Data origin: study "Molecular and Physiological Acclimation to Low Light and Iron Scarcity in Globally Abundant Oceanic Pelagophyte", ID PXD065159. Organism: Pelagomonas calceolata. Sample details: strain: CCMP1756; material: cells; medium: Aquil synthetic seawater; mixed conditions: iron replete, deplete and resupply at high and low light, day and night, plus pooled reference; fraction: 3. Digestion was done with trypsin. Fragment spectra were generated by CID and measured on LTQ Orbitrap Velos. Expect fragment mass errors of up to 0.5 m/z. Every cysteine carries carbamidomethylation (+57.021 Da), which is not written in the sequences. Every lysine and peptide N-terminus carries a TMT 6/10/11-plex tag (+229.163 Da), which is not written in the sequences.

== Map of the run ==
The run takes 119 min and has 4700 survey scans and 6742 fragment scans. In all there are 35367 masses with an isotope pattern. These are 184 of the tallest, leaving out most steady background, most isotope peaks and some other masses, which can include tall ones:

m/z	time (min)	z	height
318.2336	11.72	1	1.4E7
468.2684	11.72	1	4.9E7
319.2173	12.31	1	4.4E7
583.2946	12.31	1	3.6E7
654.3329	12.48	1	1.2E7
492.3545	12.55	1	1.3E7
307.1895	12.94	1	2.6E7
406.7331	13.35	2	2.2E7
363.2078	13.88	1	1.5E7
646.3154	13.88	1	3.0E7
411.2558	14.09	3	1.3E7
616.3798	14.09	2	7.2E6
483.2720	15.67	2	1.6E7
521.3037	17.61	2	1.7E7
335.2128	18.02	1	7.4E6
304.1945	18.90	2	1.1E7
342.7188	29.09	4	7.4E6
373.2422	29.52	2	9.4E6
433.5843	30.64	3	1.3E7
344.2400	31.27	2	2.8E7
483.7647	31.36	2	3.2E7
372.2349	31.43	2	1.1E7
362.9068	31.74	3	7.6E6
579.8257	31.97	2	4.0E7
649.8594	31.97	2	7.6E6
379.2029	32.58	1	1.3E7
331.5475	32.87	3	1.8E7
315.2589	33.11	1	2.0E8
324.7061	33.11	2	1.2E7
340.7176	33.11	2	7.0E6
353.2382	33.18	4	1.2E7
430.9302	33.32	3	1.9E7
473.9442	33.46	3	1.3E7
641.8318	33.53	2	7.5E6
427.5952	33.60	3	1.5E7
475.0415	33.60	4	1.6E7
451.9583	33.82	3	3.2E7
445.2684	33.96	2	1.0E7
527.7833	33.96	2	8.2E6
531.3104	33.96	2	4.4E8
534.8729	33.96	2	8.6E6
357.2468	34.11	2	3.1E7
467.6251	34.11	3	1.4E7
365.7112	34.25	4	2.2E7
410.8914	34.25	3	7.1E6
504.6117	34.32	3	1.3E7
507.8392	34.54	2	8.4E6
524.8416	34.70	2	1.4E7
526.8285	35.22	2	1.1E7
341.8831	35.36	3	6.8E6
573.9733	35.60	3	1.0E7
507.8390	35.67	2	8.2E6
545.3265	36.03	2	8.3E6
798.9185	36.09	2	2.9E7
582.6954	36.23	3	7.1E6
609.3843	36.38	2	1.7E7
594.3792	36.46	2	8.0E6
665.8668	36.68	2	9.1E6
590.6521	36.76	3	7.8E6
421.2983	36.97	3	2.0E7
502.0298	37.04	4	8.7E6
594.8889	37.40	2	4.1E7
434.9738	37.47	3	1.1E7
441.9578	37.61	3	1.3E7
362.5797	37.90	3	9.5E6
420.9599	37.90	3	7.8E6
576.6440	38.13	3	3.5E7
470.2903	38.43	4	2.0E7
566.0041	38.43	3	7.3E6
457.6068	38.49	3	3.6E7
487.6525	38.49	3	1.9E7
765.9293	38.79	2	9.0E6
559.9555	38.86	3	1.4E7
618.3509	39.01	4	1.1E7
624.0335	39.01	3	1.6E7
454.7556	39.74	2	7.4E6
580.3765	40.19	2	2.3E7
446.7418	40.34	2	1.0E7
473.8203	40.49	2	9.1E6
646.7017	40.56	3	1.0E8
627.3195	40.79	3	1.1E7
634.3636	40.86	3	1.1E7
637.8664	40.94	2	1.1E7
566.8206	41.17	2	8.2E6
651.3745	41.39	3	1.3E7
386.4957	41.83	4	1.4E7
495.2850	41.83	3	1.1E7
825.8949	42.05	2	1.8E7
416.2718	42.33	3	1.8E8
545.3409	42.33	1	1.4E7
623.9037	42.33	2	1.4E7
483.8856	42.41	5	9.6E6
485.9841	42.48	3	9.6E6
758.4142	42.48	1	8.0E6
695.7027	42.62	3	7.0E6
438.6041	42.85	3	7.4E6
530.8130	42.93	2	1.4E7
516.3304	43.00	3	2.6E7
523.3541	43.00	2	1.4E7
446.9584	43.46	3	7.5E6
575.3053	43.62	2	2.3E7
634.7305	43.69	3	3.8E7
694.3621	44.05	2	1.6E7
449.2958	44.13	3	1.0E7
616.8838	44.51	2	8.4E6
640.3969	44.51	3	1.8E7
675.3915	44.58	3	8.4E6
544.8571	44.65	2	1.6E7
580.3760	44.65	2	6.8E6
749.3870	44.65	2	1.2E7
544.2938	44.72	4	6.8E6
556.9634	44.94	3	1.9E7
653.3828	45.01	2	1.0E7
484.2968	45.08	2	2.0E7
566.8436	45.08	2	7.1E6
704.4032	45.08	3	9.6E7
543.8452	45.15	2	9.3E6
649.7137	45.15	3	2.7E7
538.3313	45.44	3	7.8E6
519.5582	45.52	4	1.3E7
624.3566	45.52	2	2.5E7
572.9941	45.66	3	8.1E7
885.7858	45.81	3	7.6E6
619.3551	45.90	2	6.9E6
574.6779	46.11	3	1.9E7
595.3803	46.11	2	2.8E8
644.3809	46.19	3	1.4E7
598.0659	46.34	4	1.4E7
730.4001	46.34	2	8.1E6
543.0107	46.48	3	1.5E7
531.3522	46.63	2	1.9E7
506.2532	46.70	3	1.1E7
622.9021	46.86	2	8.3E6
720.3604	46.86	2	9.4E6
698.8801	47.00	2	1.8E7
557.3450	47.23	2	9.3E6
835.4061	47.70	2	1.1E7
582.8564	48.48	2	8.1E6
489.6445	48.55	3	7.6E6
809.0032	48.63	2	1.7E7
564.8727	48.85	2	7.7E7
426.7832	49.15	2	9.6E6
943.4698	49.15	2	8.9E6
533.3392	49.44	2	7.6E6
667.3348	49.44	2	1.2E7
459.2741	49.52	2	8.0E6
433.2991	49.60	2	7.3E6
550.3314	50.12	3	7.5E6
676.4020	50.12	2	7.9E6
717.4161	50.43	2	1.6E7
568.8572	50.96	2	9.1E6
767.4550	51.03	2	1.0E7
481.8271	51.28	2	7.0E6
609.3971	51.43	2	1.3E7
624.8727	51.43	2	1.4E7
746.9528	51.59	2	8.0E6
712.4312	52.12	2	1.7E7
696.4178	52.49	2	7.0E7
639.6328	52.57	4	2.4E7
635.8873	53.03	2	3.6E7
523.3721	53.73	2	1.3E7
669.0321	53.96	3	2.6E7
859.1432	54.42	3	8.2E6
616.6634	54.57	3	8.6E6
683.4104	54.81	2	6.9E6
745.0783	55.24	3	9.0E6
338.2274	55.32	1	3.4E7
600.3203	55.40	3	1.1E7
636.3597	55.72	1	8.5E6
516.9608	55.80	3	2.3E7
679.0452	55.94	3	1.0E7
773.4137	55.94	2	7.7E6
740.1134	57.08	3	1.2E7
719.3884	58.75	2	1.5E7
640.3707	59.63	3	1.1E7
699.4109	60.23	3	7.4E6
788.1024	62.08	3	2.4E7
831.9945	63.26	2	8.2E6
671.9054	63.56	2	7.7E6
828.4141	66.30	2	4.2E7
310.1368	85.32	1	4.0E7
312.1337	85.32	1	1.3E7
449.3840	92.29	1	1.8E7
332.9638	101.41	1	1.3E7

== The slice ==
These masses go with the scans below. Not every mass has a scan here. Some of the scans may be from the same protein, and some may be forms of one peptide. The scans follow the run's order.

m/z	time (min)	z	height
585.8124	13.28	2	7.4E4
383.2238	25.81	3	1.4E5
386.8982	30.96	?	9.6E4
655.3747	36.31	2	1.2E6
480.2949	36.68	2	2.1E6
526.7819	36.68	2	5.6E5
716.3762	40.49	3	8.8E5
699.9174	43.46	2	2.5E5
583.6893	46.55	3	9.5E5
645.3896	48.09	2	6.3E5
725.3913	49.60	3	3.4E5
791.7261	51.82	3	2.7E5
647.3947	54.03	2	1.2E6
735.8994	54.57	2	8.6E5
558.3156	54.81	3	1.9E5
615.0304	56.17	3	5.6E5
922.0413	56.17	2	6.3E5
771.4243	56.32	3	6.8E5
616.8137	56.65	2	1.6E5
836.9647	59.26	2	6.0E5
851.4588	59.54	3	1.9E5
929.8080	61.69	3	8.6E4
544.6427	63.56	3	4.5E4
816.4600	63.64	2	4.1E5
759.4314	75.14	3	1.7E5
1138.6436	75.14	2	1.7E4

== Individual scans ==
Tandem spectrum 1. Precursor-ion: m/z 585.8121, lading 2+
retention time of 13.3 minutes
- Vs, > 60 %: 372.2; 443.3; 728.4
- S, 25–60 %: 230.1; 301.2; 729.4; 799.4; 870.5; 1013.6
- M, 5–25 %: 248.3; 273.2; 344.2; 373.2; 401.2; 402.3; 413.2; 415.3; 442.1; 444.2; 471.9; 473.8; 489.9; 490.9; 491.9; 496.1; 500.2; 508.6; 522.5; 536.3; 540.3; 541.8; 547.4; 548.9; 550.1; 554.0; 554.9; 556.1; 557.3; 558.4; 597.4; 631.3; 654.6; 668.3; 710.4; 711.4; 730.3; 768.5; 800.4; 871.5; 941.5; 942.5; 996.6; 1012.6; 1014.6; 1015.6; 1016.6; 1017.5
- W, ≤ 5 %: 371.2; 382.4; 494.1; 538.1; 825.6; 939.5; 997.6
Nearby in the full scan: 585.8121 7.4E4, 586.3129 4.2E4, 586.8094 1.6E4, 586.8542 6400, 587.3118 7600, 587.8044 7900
Putative peptide: AAAPGGGGGGGGR
Estimated confidence: almost certain
Source protein: Poly [ADP-ribose] polymerase (PECAL_1P27270, A0A8J2WS60)
Ion assignments: {"a1": 273.2, "b1": 301.2, "a2": 344.2, "b2": 372.2, "b2 M+1": 373.2, "a3": 415.3, "b3": 443.3, "b3 M+1": 444.2, "y7-NH3": 500.2, "b4": 540.3, "b5": 597.4, "y9": 631.3, "b7": 711.4, "y10": 728.4, "y10 M+1": 729.4, "b8": 768.5, "y11": 799.4, "y11 M+1": 800.4, "b9": 825.6, "y12": 870.5, "y12 M+1": 871.5, "b11": 939.5, "b12": 996.6}

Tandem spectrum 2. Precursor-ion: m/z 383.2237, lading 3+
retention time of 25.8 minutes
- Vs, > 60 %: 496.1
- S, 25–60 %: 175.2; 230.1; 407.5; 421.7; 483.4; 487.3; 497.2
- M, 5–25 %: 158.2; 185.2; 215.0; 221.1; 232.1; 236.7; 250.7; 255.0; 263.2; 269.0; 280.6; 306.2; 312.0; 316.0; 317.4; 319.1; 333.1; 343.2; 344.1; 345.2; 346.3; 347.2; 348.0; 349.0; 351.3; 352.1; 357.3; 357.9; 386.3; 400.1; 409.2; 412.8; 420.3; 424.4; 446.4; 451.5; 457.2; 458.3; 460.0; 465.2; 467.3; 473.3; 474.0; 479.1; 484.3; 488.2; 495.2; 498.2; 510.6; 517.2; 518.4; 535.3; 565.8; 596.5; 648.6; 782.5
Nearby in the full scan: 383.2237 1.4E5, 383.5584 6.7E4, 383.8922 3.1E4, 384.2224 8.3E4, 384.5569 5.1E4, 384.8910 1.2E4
Putative peptide: NRLQTMR
Estimated confidence: highly likely
Source protein: Uncharacterized protein (PECAL_2P16850, A0A8J2SF00)
Ion assignments: {"y1-NH3": 158.2, "y1": 175.2, "b2++": 250.7, "y2": 306.2, "y3": 407.5, "b5++": 421.7, "b2-NH3": 483.4, "b2-NH3 M+1": 484.3, "b6++": 487.3, "y4": 535.3, "b3-NH3": 596.5, "y5": 648.6}

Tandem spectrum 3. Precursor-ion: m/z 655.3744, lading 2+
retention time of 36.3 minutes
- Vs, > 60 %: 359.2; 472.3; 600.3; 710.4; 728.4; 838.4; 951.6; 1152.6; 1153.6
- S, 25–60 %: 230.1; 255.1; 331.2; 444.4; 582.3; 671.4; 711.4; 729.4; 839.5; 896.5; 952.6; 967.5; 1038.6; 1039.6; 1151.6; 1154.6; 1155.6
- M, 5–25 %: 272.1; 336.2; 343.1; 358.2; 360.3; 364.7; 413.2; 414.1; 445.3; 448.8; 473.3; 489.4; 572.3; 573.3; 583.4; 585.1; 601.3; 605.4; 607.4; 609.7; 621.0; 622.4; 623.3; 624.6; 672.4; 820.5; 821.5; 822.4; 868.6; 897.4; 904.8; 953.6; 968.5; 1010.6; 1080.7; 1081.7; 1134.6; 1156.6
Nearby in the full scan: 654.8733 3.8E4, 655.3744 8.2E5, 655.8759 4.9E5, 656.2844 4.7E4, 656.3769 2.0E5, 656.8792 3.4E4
Putative peptide: ELQAGPAAAPR
Estimated confidence: almost certain
Source protein: DUF2061 domain-containing protein (PCAL00307_LOCUS22340, A0A7S4A8I7)
Ion assignments: {"y2": 272.1, "a1": 331.2, "y3": 343.1, "b1": 359.2, "b1 M+1": 360.3, "y4": 414.1, "a2": 444.4, "b2": 472.3, "b2 M+1": 473.3, "a3": 572.3, "y6": 582.3, "b3": 600.3, "b3 M+1": 601.3, "y7-NH3": 622.4, "y7-NH3 M+1": 623.3, "b4": 671.4, "b4 M+1": 672.4, "y8": 710.4, "y8 M+1": 711.4, "b5": 728.4, "b5 M+1": 729.4, "y9-H2O": 820.5, "y9-NH3": 821.5, "y9-NH3 M+1": 822.4, "y9": 838.4, "y9 M+1": 839.5, "b7": 896.5, "b7 M+1": 897.4, "y10": 951.6, "y10 M+1": 952.6, "b8": 967.5, "b8 M+1": 968.5, "a9": 1010.6, "b9": 1038.6, "b9 M+1": 1039.6}

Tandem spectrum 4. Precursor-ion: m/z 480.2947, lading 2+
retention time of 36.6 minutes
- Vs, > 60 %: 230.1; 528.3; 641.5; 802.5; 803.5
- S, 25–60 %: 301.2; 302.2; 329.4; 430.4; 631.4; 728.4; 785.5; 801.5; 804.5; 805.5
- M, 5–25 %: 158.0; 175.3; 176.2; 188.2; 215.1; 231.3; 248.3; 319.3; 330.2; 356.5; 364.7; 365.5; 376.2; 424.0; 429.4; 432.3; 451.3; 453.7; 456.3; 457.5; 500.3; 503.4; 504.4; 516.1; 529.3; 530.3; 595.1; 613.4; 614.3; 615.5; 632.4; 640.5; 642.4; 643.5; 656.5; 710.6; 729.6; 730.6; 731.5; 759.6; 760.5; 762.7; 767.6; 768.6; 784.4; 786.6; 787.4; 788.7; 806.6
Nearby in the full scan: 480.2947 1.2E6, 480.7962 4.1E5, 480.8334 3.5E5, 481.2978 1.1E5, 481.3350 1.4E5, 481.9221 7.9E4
Putative peptide: VQALSGR
Estimated confidence: almost certain
Source protein: Acetyl-CoA carboxylase (PCAL00307_LOCUS13138, A0A7S4E9A5)
Ion assignments: {"y1": 175.3, "y2-NH3": 215.1, "a1 or y3-H2O": 301.2, "y3": 319.3, "b1": 329.4, "a2": 429.4, "y4": 432.3, "b2": 457.5, "a3": 500.3, "y5": 503.4, "y5 M+1": 504.4, "b3": 528.3, "b3 M+1": 529.3, "y6-H2O": 613.4, "y6-NH3": 614.3, "y6-NH3 M+1": 615.5, "y6": 631.4, "y6 M+1": 632.4, "b4": 641.5, "b4 M+1": 642.4, "b5": 728.4, "b5 M+1": 729.6, "b6": 785.5, "b6 M+1": 786.6}

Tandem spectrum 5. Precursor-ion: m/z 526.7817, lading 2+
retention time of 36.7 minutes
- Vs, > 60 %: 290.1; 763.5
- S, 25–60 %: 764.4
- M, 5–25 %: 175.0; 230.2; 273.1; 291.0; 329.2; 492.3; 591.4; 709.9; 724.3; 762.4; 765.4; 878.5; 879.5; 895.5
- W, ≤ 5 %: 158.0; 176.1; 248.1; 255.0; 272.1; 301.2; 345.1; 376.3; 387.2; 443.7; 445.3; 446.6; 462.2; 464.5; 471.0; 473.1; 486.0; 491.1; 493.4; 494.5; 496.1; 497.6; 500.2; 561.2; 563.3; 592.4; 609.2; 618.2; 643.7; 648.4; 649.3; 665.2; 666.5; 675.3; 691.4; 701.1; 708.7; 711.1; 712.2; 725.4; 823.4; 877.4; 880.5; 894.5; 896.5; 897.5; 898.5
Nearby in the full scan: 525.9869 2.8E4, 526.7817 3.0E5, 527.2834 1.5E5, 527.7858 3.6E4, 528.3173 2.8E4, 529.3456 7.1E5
Putative peptide: VYVGDDR
Estimated confidence: highly likely
Source protein: Acetyl-CoA carboxylase (PCAL00307_LOCUS13138, A0A7S4E9A5)
Ion assignments: {"y1-NH3": 158.0, "y1": 175.0, "y2-NH3": 273.1, "y2": 290.1, "a1": 301.2, "b1": 329.2, "y3-H2O": 387.2, "b2": 492.3, "b3": 591.4, "b3 M+1": 592.4, "b4": 648.4, "b4 M+1": 649.3, "y6": 724.3, "y6 M+1": 725.4, "b5": 763.5, "b5 M+1": 764.4, "b6": 878.5, "b6 M+1": 879.5}

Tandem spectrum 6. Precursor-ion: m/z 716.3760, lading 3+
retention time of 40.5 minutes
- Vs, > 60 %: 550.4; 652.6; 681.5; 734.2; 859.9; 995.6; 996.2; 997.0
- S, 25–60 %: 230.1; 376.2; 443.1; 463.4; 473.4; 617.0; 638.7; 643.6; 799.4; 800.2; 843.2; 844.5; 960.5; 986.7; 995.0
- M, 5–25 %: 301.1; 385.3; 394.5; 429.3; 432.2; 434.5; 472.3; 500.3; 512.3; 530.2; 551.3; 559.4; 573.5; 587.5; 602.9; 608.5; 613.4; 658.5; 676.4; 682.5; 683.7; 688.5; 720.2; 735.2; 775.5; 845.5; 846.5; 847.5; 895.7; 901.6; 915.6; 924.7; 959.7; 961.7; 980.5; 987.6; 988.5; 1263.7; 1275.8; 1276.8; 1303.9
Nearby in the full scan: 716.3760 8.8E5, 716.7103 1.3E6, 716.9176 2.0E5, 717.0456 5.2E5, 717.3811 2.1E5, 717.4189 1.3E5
Putative peptide: AQALRDSSSSAYMSSK
Estimated confidence: almost certain
Source protein: Heat shock protein 90 (PCAL00307_LOCUS10353, A0A7S3ZUZ5)
Ion assignments: {"y1": 376.2, "b5++": 385.3, "b2": 429.3, "b6++": 443.1, "y2": 463.4, "a3": 472.3, "b3": 500.3, "y12+++": 512.3, "b8++": 530.2, "y3": 550.4, "y3 M+1": 551.3, "b9++": 573.5, "b4": 613.4, "b10++": 617.0, "b11-H2O++": 643.6, "b11++": 652.6, "y4": 681.5, "y4 M+1": 682.5, "b12++": 734.2, "b13++": 799.4, "b14++": 843.2, "y5": 844.5, "y5 M+1": 845.5, "y14++": 859.9, "y6 or y15-NH3++": 915.6, "y10": 1263.7}

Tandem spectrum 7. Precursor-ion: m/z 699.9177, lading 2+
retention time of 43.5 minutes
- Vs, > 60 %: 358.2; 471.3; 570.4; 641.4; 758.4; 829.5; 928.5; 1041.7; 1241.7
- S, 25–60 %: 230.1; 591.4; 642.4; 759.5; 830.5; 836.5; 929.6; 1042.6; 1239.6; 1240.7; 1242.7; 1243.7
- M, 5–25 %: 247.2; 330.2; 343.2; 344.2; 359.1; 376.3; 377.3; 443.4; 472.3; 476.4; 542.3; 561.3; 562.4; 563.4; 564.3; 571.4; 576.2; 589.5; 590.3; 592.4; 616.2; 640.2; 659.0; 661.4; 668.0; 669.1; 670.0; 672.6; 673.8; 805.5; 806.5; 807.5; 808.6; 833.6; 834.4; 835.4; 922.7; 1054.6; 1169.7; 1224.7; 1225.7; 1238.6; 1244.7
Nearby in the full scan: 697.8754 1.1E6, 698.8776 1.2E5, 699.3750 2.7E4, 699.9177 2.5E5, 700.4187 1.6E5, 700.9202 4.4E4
Putative peptide: QLVAPTQSGLR
Estimated confidence: highly likely
Source protein: SHOCT domain-containing protein (PECAL_2P29420, A0A8J2WW55)
Ion assignments: {"a1": 330.2, "b1": 358.2, "b1 M+1": 359.1, "a2": 443.4, "b2": 471.3, "b2 M+1": 472.3, "y5-H2O or a3": 542.3, "b3": 570.4, "b3 M+1": 571.4, "b4": 641.4, "b4 M+1": 642.4, "y6": 661.4, "y7": 758.4, "y7 M+1": 759.5, "y8": 829.5, "y8 M+1": 830.5, "y9": 928.5, "y9 M+1": 929.6, "y10": 1041.7, "y10 M+1": 1042.6, "b8": 1054.6, "b10": 1224.7, "b10 M+1": 1225.7}

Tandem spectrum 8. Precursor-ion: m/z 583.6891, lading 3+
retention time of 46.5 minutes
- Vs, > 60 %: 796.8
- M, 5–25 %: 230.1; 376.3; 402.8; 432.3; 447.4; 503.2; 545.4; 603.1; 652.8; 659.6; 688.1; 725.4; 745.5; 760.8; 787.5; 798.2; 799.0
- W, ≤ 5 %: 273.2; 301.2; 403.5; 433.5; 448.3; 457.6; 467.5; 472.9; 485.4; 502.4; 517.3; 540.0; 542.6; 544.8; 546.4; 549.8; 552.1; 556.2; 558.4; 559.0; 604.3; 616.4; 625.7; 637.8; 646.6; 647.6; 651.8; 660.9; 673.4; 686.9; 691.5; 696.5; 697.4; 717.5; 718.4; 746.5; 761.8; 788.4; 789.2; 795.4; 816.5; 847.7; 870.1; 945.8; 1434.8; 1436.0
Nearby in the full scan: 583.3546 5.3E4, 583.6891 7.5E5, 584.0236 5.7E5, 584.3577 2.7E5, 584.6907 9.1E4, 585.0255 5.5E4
Putative peptide: AMLAEAEKAK
Estimated confidence: almost certain
Source protein: Uncharacterized protein (PECAL_2P17290, A0A8J2SKG1)
Ion assignments: {"b1": 301.2, "y1": 376.3, "b2": 432.3, "y2": 447.4, "y2 M+1": 448.3, "y4++": 467.5, "y5++": 503.2, "b3": 545.4, "b3 M+1": 546.4, "y7++": 603.1, "b4": 616.4, "b8++": 651.8, "y8++": 659.6, "y9++": 725.4, "b5": 745.5, "b5 M+1": 746.5, "y3-NH3": 787.5, "b6": 816.5}

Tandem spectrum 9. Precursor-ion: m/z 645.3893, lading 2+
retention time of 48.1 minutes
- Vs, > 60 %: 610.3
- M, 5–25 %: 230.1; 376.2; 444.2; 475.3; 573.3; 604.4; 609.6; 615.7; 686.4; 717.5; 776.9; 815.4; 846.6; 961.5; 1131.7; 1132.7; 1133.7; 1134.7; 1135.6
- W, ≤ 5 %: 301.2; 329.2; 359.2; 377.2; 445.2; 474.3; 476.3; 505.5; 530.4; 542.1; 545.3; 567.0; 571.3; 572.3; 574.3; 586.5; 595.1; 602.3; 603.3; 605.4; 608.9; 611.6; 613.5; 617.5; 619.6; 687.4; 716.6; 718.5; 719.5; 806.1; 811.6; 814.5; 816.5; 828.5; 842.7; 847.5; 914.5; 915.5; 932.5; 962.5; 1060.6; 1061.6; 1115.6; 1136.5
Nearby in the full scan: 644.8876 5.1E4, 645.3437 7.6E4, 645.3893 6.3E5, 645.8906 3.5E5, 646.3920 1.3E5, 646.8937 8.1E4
Putative peptide: VDEIEVK
Estimated confidence: almost certain
Source protein: Acetyl-CoA carboxylase (PCAL00307_LOCUS13138, A0A7S4E9A5)
Ion assignments: {"a1": 301.2, "b1": 329.2, "y1": 376.2, "y1 M+1": 377.2, "b2": 444.2, "b2 M+1": 445.2, "y2": 475.3, "y2 M+1": 476.3, "a3": 545.3, "b3": 573.3, "b3 M+1": 574.3, "y3-H2O": 586.5, "y3": 604.4, "y3 M+1": 605.4, "b4": 686.4, "b4 M+1": 687.4, "y4": 717.5, "y4 M+1": 718.5, "b5": 815.4, "b5 M+1": 816.5, "y5-H2O": 828.5, "y5": 846.6, "y5 M+1": 847.5, "b6": 914.5, "b6 M+1": 915.5, "y6": 961.5, "y6 M+1": 962.5}

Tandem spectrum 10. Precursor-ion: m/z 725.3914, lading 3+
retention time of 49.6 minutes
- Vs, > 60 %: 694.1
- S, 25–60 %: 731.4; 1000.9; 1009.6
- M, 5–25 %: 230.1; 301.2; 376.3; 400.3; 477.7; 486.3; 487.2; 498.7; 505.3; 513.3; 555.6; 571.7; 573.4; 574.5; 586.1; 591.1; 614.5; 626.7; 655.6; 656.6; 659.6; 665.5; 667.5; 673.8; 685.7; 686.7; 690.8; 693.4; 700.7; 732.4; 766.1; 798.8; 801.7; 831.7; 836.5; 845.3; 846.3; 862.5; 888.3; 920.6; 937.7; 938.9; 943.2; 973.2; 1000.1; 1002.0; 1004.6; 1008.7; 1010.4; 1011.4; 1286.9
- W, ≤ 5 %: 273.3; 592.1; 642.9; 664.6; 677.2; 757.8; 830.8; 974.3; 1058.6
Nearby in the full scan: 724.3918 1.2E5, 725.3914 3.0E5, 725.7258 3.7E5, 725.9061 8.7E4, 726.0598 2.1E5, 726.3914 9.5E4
Putative peptide: AVLTALRSEGTDSASPVDR
Estimated confidence: almost certain
Source protein: Uncharacterized protein (PECAL_2P08000, A0A8J2S8R8)
Ion assignments: {"b1": 301.2, "b2": 400.3, "y4": 486.3, "b3": 513.3, "y5": 573.4, "b9++": 586.1, "b5-H2O": 667.5, "b5": 685.7, "y7": 731.4, "y7 M+1": 732.4, "b13++": 766.1, "b6": 798.8, "b14++": 801.7, "y16++": 831.7, "b15++": 845.3, "y17++": 888.3, "y18++ or b7-NH3": 937.7, "b17++": 943.2, "b18++": 1000.9, "y10": 1004.6}

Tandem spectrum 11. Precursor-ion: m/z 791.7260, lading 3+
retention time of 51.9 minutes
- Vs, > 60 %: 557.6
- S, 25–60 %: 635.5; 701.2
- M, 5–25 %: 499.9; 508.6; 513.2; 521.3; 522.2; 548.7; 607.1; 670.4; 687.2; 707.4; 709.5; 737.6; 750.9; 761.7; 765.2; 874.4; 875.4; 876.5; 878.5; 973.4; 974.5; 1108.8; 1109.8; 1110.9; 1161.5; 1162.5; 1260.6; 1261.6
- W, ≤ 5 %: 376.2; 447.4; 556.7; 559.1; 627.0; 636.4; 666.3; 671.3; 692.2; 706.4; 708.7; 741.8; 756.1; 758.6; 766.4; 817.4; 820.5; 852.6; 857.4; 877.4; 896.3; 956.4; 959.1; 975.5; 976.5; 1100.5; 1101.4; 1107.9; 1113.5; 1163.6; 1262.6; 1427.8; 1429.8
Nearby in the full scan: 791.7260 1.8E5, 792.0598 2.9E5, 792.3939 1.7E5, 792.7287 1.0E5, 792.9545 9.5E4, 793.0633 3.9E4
Putative peptide: GSRPVGTNDVGMVGFSCTFR
Estimated confidence: almost certain
Source protein: Acetyl-CoA carboxylase (PCAL00307_LOCUS13138, A0A7S4E9A5)
Ion assignments: {"b8++": 499.9, "b3-NH3": 513.2, "b9++": 557.6, "b10++": 607.1, "b11++": 635.5, "y5": 670.4, "y5 M+1": 671.3, "b12++": 701.2, "b5-NH3": 709.5, "b13++": 750.9, "y6": 817.4, "b15++": 852.6, "y7-NH3": 857.4, "y7": 874.4, "y7 M+1": 875.4, "y8-NH3": 956.4, "y8": 973.4, "y8 M+1": 974.5, "b9": 1113.5, "y10": 1161.5, "y10 M+1": 1162.5, "y11": 1260.6, "y11 M+1": 1261.6}

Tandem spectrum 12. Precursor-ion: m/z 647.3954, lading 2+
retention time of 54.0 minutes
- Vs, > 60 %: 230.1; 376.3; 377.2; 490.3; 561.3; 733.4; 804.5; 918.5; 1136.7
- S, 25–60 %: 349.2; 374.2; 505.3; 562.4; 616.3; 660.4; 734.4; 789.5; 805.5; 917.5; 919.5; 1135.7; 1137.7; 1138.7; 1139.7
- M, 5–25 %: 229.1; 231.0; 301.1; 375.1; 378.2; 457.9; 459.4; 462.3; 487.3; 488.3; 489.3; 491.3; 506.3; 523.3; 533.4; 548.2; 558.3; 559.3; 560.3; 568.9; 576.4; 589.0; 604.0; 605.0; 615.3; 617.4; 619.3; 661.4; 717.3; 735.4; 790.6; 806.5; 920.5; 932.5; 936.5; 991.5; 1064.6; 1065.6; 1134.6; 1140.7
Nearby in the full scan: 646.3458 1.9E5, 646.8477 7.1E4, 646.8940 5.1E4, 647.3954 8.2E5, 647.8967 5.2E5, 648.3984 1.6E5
Putative peptide: FLAVEEK
Estimated confidence: highly likely
Source protein: Acetyl-CoA carboxylase (PCAL00307_LOCUS13138, A0A7S4E9A5)
Ion assignments: {"a1": 349.2, "y1": 376.3, "b1": 377.2, "b1 M+1": 378.2, "y6++": 459.4, "a2": 462.3, "y2-H2O": 487.3, "b2": 490.3, "b2 M+1": 491.3, "y2": 505.3, "y2 M+1": 506.3, "a3": 533.4, "b3": 561.3, "b3 M+1": 562.4, "b4": 660.4, "b4 M+1": 661.4, "y4": 733.4, "y4 M+1": 734.4, "b5": 789.5, "b5 M+1": 790.6, "y5": 804.5, "y5 M+1": 805.5, "y6": 917.5, "b6": 918.5, "b6 M+1": 919.5}

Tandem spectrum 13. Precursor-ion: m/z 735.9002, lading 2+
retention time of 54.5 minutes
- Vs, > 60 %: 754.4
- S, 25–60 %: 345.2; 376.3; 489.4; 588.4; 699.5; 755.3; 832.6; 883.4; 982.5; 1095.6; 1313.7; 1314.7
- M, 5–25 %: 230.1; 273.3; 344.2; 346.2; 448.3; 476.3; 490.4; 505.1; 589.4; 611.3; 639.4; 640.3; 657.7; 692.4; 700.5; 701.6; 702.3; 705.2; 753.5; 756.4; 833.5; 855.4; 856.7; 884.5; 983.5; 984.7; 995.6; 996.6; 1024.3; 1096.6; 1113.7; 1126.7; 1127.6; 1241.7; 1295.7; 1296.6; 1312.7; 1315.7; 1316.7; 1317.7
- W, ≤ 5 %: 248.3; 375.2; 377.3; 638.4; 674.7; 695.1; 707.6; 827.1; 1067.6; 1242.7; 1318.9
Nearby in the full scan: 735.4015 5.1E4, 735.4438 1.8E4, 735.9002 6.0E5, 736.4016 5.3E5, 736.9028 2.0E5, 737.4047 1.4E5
Putative peptide: DMYDEVLK
Estimated confidence: almost certain
Source protein: Acetyl-CoA carboxylase (PCAL00307_LOCUS13138, A0A7S4E9A5)
Ion assignments: {"b1": 345.2, "y1": 376.3, "y1 M+1": 377.3, "a2": 448.3, "b2": 476.3, "y2": 489.4, "y2 M+1": 490.4, "y3": 588.4, "y3 M+1": 589.4, "a3": 611.3, "b3": 639.4, "b3 M+1": 640.3, "b4": 754.4, "b4 M+1": 755.3, "y5": 832.6, "y5 M+1": 833.5, "a5": 855.4, "b5": 883.4, "b5 M+1": 884.5, "b6": 982.5, "b6 M+1": 983.5, "y6": 995.6, "y6 M+1": 996.6, "a7": 1067.6, "b7": 1095.6, "b7 M+1": 1096.6, "y7": 1126.7, "y7 M+1": 1127.6}

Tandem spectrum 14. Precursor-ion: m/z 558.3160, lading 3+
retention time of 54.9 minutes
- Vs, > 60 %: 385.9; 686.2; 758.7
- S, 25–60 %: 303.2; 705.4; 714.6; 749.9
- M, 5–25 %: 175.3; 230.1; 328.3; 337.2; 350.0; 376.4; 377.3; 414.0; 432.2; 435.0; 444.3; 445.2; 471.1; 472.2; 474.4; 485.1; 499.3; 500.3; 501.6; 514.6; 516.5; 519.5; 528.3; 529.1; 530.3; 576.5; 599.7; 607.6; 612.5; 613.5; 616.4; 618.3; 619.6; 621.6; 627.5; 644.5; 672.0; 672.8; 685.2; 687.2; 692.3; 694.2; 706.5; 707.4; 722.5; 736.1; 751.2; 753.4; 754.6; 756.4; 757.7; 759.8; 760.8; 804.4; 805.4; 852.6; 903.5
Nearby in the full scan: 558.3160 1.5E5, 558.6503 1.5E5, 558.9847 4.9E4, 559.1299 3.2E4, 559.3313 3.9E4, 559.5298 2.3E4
Putative peptide: GVIRDVVSWEGAR
Estimated confidence: almost certain
Source protein: Acetyl-CoA carboxylase (PCAL00307_LOCUS13138, A0A7S4E9A5)
Ion assignments: {"y1": 175.3, "y3": 303.2, "b4++": 328.3, "b5++": 385.9, "y4": 432.2, "b7++": 485.1, "b3": 499.3, "b8-H2O++": 519.5, "b8++": 528.3, "b9-H2O++": 612.5, "y5": 618.3, "b9++": 621.6, "y11++": 644.5, "b10++": 686.2, "y12++": 694.2, "y6": 705.4, "y6 M+1": 706.5, "b11++": 714.6, "b12++": 749.9, "b5-NH3": 753.4, "b5-NH3 M+1": 754.6, "y7": 804.4, "y7 M+1": 805.4, "y8": 903.5}

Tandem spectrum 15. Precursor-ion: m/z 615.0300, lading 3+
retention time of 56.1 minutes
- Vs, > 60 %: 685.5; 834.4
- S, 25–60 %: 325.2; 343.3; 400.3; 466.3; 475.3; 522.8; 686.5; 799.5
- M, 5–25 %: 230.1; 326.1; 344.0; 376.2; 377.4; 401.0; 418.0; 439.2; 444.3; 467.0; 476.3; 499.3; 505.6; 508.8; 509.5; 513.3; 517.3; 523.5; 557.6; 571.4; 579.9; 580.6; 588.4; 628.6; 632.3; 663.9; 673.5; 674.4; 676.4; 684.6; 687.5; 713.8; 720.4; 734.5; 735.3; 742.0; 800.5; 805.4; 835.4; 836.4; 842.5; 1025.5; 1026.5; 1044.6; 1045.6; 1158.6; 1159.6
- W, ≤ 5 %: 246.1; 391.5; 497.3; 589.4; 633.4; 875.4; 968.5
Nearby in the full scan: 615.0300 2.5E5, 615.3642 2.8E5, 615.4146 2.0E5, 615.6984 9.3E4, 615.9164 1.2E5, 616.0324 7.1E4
Putative peptide: TM(+15.99)EINPLNPIVK
Estimated confidence: almost certain
Source protein: Heat shock protein 90 (PCAL00307_LOCUS10353, A0A7S3ZUZ5)
Ion assignments: {"y4++": 343.3, "y1": 376.2, "y5++": 400.3, "b6++": 466.3, "y2": 475.3, "y2 M+1": 476.3, "y7++": 505.6, "b7++": 522.8, "b8++": 579.9, "y3": 588.4, "b9++": 628.6, "y4": 685.5, "y4 M+1": 686.5, "b4": 720.4, "b11++": 734.5, "y5": 799.5, "y5 M+1": 800.5, "b5": 834.4, "b5 M+1": 835.4, "b7": 1044.6, "b7 M+1": 1045.6, "b8": 1158.6, "b8 M+1": 1159.6}

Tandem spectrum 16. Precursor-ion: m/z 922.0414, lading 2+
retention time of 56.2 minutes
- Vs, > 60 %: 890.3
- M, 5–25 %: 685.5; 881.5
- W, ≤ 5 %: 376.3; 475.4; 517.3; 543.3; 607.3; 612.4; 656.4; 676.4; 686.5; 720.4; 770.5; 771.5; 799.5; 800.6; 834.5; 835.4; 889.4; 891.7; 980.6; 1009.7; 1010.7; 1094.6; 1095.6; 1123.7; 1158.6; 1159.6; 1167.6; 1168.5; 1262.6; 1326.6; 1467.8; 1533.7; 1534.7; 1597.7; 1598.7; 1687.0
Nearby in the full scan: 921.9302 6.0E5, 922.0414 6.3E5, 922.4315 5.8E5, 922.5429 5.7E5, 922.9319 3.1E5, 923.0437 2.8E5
Same neutral mass as scan 15, in a different charge state and at about the same time. Shared peaks include that scan's b4, b5, b8, y1, y2, y4 and y5.
Putative peptide: TM(+15.99)EINPLNPIVK
Estimated confidence: highly likely
Source protein: Heat shock protein 90 (PCAL00307_LOCUS10353, A0A7S3ZUZ5)
Ion assignments: {"y1": 376.3, "y2": 475.4, "b3": 607.3, "y4": 685.5, "y4 M+1": 686.5, "b4": 720.4, "y5": 799.5, "y5 M+1": 800.6, "b5": 834.5, "b5 M+1": 835.4, "y7": 1009.7, "y7 M+1": 1010.7, "y8": 1123.7, "b8": 1158.6, "b8 M+1": 1159.6, "b11": 1467.8}

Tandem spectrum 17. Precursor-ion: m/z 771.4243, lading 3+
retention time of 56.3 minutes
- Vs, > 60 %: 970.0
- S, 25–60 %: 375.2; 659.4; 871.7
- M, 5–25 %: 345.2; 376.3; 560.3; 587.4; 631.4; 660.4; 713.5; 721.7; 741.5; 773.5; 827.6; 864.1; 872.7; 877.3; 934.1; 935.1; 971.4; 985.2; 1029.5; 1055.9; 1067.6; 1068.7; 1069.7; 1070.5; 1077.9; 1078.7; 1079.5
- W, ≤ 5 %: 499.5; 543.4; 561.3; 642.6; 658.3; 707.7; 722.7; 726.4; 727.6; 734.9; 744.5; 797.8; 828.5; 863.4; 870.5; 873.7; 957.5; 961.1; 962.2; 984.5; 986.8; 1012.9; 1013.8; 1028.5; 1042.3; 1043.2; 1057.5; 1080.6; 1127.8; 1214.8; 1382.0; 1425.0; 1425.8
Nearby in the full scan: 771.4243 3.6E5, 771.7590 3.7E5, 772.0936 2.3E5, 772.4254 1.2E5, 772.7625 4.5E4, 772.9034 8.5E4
Putative peptide: DTNVLVPLSVACARPDSLR
Estimated confidence: almost certain
Source protein: Uncharacterized protein (PECAL_2P08000, A0A8J2S8R8)
Ion assignments: {"b1": 345.2, "y3": 375.2, "y3 M+1": 376.3, "b3-NH3": 543.4, "b3": 560.3, "b3 M+1": 561.3, "y5": 587.4, "a4": 631.4, "b4": 659.4, "b4 M+1": 660.4, "y13++": 721.7, "a5": 744.5, "y15++": 827.6, "b14++": 863.4, "b6": 871.7, "b6 M+1": 872.7, "y17++": 934.1, "y8-NH3": 957.5, "b16++": 970.0, "y9-NH3": 1028.5, "b18++": 1069.7}

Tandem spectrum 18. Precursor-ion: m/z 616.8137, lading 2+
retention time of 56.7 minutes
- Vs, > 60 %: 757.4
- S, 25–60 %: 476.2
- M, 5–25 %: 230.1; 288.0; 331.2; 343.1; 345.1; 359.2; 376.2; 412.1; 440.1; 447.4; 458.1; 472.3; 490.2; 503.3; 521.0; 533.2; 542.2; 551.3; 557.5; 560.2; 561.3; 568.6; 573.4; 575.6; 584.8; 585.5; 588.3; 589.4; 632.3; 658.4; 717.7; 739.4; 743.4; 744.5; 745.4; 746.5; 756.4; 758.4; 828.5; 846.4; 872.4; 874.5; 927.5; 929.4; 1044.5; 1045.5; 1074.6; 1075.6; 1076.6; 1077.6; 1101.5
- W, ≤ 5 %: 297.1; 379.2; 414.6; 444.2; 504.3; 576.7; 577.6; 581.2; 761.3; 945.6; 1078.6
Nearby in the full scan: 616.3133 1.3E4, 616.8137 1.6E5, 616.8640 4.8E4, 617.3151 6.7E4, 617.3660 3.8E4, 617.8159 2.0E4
Putative peptide: ELEGVDGDGI
Estimated confidence: almost certain
Source protein: DUF2061 domain-containing protein (PCAL00307_LOCUS22340, A0A7S4A8I7)
Ion assignments: {"a1": 331.2, "y4-H2O": 343.1, "b1": 359.2, "y5-H2O": 458.1, "b2": 472.3, "y5": 476.2, "a3": 573.4, "y7": 632.3, "b4": 658.4, "b5-H2O": 739.4, "y8-H2O": 743.4, "y8-H2O M+1": 744.5, "b5": 757.4, "b5 M+1": 758.4, "y8": 761.3, "b6": 872.4, "y9": 874.5, "b7": 929.4, "b8": 1044.5, "b8 M+1": 1045.5, "b9": 1101.5}

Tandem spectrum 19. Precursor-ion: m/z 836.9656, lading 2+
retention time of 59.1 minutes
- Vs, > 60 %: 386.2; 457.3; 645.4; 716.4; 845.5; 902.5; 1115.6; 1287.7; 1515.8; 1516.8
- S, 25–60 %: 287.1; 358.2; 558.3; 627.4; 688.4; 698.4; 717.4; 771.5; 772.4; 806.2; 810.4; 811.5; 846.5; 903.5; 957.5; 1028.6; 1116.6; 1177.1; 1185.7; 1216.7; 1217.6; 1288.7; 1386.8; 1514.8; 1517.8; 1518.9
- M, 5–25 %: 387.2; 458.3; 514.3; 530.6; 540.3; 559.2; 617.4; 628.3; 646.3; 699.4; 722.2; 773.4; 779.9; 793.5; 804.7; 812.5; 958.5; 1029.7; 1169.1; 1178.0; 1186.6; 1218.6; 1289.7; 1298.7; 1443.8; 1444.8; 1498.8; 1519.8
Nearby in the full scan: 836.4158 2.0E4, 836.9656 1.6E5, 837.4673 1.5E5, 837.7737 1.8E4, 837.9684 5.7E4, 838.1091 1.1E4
Putative peptide: GVATSAEGPWLSLR
Estimated confidence: almost certain
Source protein: Acetyl-CoA carboxylase (PCAL00307_LOCUS13138, A0A7S4E9A5)
Ion assignments: {"b1": 287.1, "a2": 358.2, "b2": 386.2, "b2 M+1": 387.2, "b3": 457.3, "b3 M+1": 458.3, "b4-H2O": 540.3, "b4": 558.3, "b4 M+1": 559.2, "a5": 617.4, "b5-H2O": 627.4, "b5-H2O M+1": 628.3, "b5": 645.4, "b5 M+1": 646.3, "a6": 688.4, "b6-H2O": 698.4, "b6-H2O M+1": 699.4, "b6": 716.4, "b6 M+1": 717.4, "y6": 771.5, "b7": 845.5, "b7 M+1": 846.5, "b8": 902.5, "b8 M+1": 903.5, "y8": 957.5, "y8 M+1": 958.5, "y9": 1028.6, "y9 M+1": 1029.7, "y10": 1115.6, "y10 M+1": 1116.6, "b10": 1185.7, "b10 M+1": 1186.6, "y11": 1216.7, "y11 M+1": 1217.6, "y12": 1287.7, "y12 M+1": 1288.7, "b11": 1298.7, "y13": 1386.8, "b13": 1498.8}

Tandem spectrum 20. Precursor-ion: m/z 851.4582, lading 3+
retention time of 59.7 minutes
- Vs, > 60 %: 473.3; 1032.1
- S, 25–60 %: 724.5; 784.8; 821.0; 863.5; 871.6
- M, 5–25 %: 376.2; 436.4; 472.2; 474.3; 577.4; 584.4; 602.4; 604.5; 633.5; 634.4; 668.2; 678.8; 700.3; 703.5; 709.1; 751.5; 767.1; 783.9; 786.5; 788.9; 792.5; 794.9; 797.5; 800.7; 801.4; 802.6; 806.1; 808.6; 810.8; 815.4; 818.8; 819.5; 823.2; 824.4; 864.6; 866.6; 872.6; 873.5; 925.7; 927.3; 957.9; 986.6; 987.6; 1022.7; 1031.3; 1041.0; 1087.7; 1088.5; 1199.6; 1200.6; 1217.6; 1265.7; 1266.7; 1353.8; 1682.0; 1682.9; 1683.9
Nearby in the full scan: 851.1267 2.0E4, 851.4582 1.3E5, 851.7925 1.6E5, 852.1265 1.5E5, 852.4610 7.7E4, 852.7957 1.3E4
Putative peptide: IYAGGTAPTGFSLTDPATEPK
Estimated confidence: almost certain
Source protein: Poly [ADP-ribose] polymerase (PECAL_1P27270, A0A8J2WS60)
Ion assignments: {"y1": 376.2, "y6++": 436.4, "y2": 473.3, "y2 M+1": 474.3, "b3": 577.4, "y3-H2O": 584.4, "y3": 602.4, "b11++": 633.5, "y4": 703.5, "y11-H2O++": 709.1, "b13-H2O++": 724.5, "b14++": 783.9, "b6": 792.5, "b7": 863.5, "b7 M+1": 864.6, "y6": 871.6, "y6 M+1": 872.6, "b17++": 925.7, "y7": 986.6, "y7 M+1": 987.6, "b19++": 1041.0, "y8": 1087.7, "b11": 1265.7, "b11 M+1": 1266.7, "b15": 1682.0, "b15 M+1": 1682.9}

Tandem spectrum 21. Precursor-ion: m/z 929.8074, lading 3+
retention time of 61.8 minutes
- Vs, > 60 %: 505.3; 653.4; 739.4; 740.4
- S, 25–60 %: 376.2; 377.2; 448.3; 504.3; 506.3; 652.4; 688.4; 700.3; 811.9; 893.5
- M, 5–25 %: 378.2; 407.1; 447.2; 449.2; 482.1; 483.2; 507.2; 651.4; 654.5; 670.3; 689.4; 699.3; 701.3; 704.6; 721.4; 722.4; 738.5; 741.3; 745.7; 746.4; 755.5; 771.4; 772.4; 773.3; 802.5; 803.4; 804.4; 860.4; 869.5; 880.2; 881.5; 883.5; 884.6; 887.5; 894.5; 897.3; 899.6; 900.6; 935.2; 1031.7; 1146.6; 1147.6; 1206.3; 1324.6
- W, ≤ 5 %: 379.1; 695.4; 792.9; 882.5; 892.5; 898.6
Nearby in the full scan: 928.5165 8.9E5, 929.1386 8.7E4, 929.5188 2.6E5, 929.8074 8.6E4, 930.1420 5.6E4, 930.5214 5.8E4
Putative peptide: LYGIDESDTTTTLDLDDPNTK at M+2
Estimated confidence: highly likely
Source protein: Acetyl-CoA carboxylase (PCAL00307_LOCUS13138, A0A7S4E9A5)
Ion assignments: {"y1": 376.2, "b7++": 504.3, "y4-H2O": 670.3, "y4": 688.4, "y4 M+1": 689.4, "b11-H2O++": 704.6, "y11-H2O++": 722.4, "y5": 803.4, "a6": 892.5, "y7": 1031.7, "y8": 1146.6, "y8 M+1": 1147.6, "b10": 1324.6}

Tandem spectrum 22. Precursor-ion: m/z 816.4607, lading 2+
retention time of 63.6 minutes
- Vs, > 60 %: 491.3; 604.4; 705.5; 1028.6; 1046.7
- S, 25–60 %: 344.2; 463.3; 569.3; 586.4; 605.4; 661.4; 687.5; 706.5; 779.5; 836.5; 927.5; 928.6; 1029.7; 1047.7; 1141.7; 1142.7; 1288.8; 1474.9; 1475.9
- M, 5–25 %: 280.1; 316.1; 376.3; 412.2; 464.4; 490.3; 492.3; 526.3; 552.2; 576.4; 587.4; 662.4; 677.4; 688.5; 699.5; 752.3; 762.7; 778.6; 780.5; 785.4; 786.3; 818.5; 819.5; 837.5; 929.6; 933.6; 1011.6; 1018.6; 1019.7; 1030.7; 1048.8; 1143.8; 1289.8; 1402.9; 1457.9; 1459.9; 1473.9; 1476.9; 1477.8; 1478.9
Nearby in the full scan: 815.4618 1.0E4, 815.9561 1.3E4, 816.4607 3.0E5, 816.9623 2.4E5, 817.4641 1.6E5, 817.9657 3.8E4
Putative peptide: NFLTMPLPTVNR
Estimated confidence: almost certain
Source protein: Acetyl-CoA carboxylase (PCAL00307_LOCUS13138, A0A7S4E9A5)
Ion assignments: {"a1": 316.1, "b1": 344.2, "a2": 463.3, "b2": 491.3, "b2 M+1": 492.3, "y5-NH3": 569.3, "a3": 576.4, "y5": 586.4, "b3": 604.4, "b3 M+1": 605.4, "a4": 677.4, "b4-H2O": 687.5, "y6": 699.5, "b4": 705.5, "b4 M+1": 706.5, "y7-NH3": 779.5, "y7-NH3 M+1": 780.5, "b5-H2O": 818.5, "b5": 836.5, "b5 M+1": 837.5, "y8": 927.5, "y8 M+1": 928.6, "b6": 933.6, "y9-NH3": 1011.6, "a7": 1018.6, "y9": 1028.6, "y9 M+1": 1029.7, "b7": 1046.7, "b7 M+1": 1047.7, "y10": 1141.7, "y10 M+1": 1142.7, "y11": 1288.8, "y11 M+1": 1289.8, "b11": 1457.9}

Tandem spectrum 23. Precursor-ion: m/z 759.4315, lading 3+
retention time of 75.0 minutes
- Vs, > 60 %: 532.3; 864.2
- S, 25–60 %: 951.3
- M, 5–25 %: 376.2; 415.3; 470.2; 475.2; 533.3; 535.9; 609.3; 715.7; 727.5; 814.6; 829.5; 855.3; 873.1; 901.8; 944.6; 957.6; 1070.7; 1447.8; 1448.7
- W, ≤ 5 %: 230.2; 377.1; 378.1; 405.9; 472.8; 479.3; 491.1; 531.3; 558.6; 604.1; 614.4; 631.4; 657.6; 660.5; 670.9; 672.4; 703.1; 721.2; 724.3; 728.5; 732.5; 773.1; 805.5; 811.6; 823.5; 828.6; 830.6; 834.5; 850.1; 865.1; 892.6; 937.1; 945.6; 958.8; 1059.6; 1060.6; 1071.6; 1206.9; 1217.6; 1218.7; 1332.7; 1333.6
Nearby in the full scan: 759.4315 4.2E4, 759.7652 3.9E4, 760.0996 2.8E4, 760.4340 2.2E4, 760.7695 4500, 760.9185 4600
Putative peptide: GVDLLTELFDDPTVGVK
Estimated confidence: almost certain
Source protein: Acetyl-CoA carboxylase (PCAL00307_LOCUS13138, A0A7S4E9A5)
Ion assignments: {"y1": 376.2, "y1 M+1": 377.1, "y7++": 472.8, "y2": 475.2, "y3": 532.3, "y3 M+1": 533.3, "b8++": 535.9, "y9++": 604.1, "b9++": 609.3, "b4": 614.4, "y4": 631.4, "b5": 727.5, "b5 M+1": 728.5, "y5": 732.5, "b12++": 773.1, "b13-H2O++": 814.6, "b6": 828.6, "y6": 829.5, "y6 M+1": 830.6, "b14-H2O++": 864.2, "b14++": 873.1, "b15-H2O++": 892.6, "b15++": 901.8, "y7": 944.6, "y7 M+1": 945.6, "b16++": 951.3, "b7": 957.6, "y8": 1059.6, "y8 M+1": 1060.6, "b8": 1070.7, "b8 M+1": 1071.6, "b9": 1217.6, "b9 M+1": 1218.7, "b10": 1332.7, "b10 M+1": 1333.6, "b11": 1447.8}

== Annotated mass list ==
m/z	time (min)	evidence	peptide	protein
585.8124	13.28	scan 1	AAAPGGGGGGGGR	Poly [ADP-ribose] polymerase (A0A8J2WS60)
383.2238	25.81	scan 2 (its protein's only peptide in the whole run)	NRLQTMR	Uncharacterized protein (A0A8J2SF00) (rests on one peptide)
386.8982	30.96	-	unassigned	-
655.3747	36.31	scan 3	ELQAGPAAAPR	DUF2061 domain-containing protein (A0A7S4A8I7)
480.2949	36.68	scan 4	VQALSGR	Acetyl-CoA carboxylase (A0A7S4E9A5)
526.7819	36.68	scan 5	VYVGDDR	Acetyl-CoA carboxylase (A0A7S4E9A5)
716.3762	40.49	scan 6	AQALRDSSSSAYMSSK	Heat shock protein 90 (A0A7S3ZUZ5)
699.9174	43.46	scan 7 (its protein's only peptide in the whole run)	QLVAPTQSGLR	SHOCT domain-containing protein (A0A8J2WW55) (rests on one peptide)
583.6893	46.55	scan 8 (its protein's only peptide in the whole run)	AMLAEAEKAK	Uncharacterized protein (A0A8J2SKG1) (rests on one peptide)
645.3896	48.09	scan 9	VDEIEVK	Acetyl-CoA carboxylase (A0A7S4E9A5)
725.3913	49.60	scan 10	AVLTALRSEGTDSASPVDR	Uncharacterized protein (A0A8J2S8R8)
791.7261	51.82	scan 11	GSRPVGTNDVGMVGFSCTFR	Acetyl-CoA carboxylase (A0A7S4E9A5)
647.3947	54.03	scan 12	FLAVEEK	Acetyl-CoA carboxylase (A0A7S4E9A5)
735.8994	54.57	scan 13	DMYDEVLK	Acetyl-CoA carboxylase (A0A7S4E9A5)
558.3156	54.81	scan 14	GVIRDVVSWEGAR	Acetyl-CoA carboxylase (A0A7S4E9A5)
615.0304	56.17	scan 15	TM(+15.99)EINPLNPIVK	Heat shock protein 90 (A0A7S3ZUZ5)
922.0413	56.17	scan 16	TM(+15.99)EINPLNPIVK	Heat shock protein 90 (A0A7S3ZUZ5)
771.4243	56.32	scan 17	DTNVLVPLSVACARPDSLR	Uncharacterized protein (A0A8J2S8R8)
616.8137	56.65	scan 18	ELEGVDGDGI	DUF2061 domain-containing protein (A0A7S4A8I7)
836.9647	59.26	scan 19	GVATSAEGPWLSLR	Acetyl-CoA carboxylase (A0A7S4E9A5)
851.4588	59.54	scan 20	IYAGGTAPTGFSLTDPATEPK	Poly [ADP-ribose] polymerase (A0A8J2WS60)
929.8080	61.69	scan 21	LYGIDESDTTTTLDLDDPNTK at M+2	Acetyl-CoA carboxylase (A0A7S4E9A5)
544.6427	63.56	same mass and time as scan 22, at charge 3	NFLTMPLPTVNR	Acetyl-CoA carboxylase (A0A7S4E9A5)
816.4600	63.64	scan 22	NFLTMPLPTVNR	Acetyl-CoA carboxylase (A0A7S4E9A5)
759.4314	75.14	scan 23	GVDLLTELFDDPTVGVK	Acetyl-CoA carboxylase (A0A7S4E9A5)
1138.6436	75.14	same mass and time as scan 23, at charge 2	GVDLLTELFDDPTVGVK	Acetyl-CoA carboxylase (A0A7S4E9A5)

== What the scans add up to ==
- Scans 1 and 20: 2 peptides of Poly [ADP-ribose] polymerase (PECAL_1P27270, A0A8J2WS60). These scans cover residues 605-625 and 922-934 of its 1364 residues.
- Scans 3 and 18: 2 peptides of DUF2061 domain-containing protein (PCAL00307_LOCUS22340, A0A7S4A8I7). These scans cover residues 17-27 and 163-172 of its 172 residues.
- Scans 4, 5, 9, 11, 12, 13, 14, 19, 21, 22 and 23: 11 peptides of Acetyl-CoA carboxylase (PCAL00307_LOCUS13138, A0A7S4E9A5). These scans cover residues 447-467, 940-946, 996-1002, 1079-1095, 1287-1298, 1302-1308, 1406-1412, 1426-1439, 1547-1566, 1950-1957 and 2087-2099 of its 2193 residues.
- Scans 6, 15 and 16: 2 peptides of Heat shock protein 90 (PCAL00307_LOCUS10353, A0A7S3ZUZ5). These scans cover residues 60-75 and 77-88 of its 174 residues.
- Scans 10 and 17: 2 peptides of Uncharacterized protein (PECAL_2P08000, A0A8J2S8R8). These scans cover residues 126-144 and 406-424 of its 699 residues.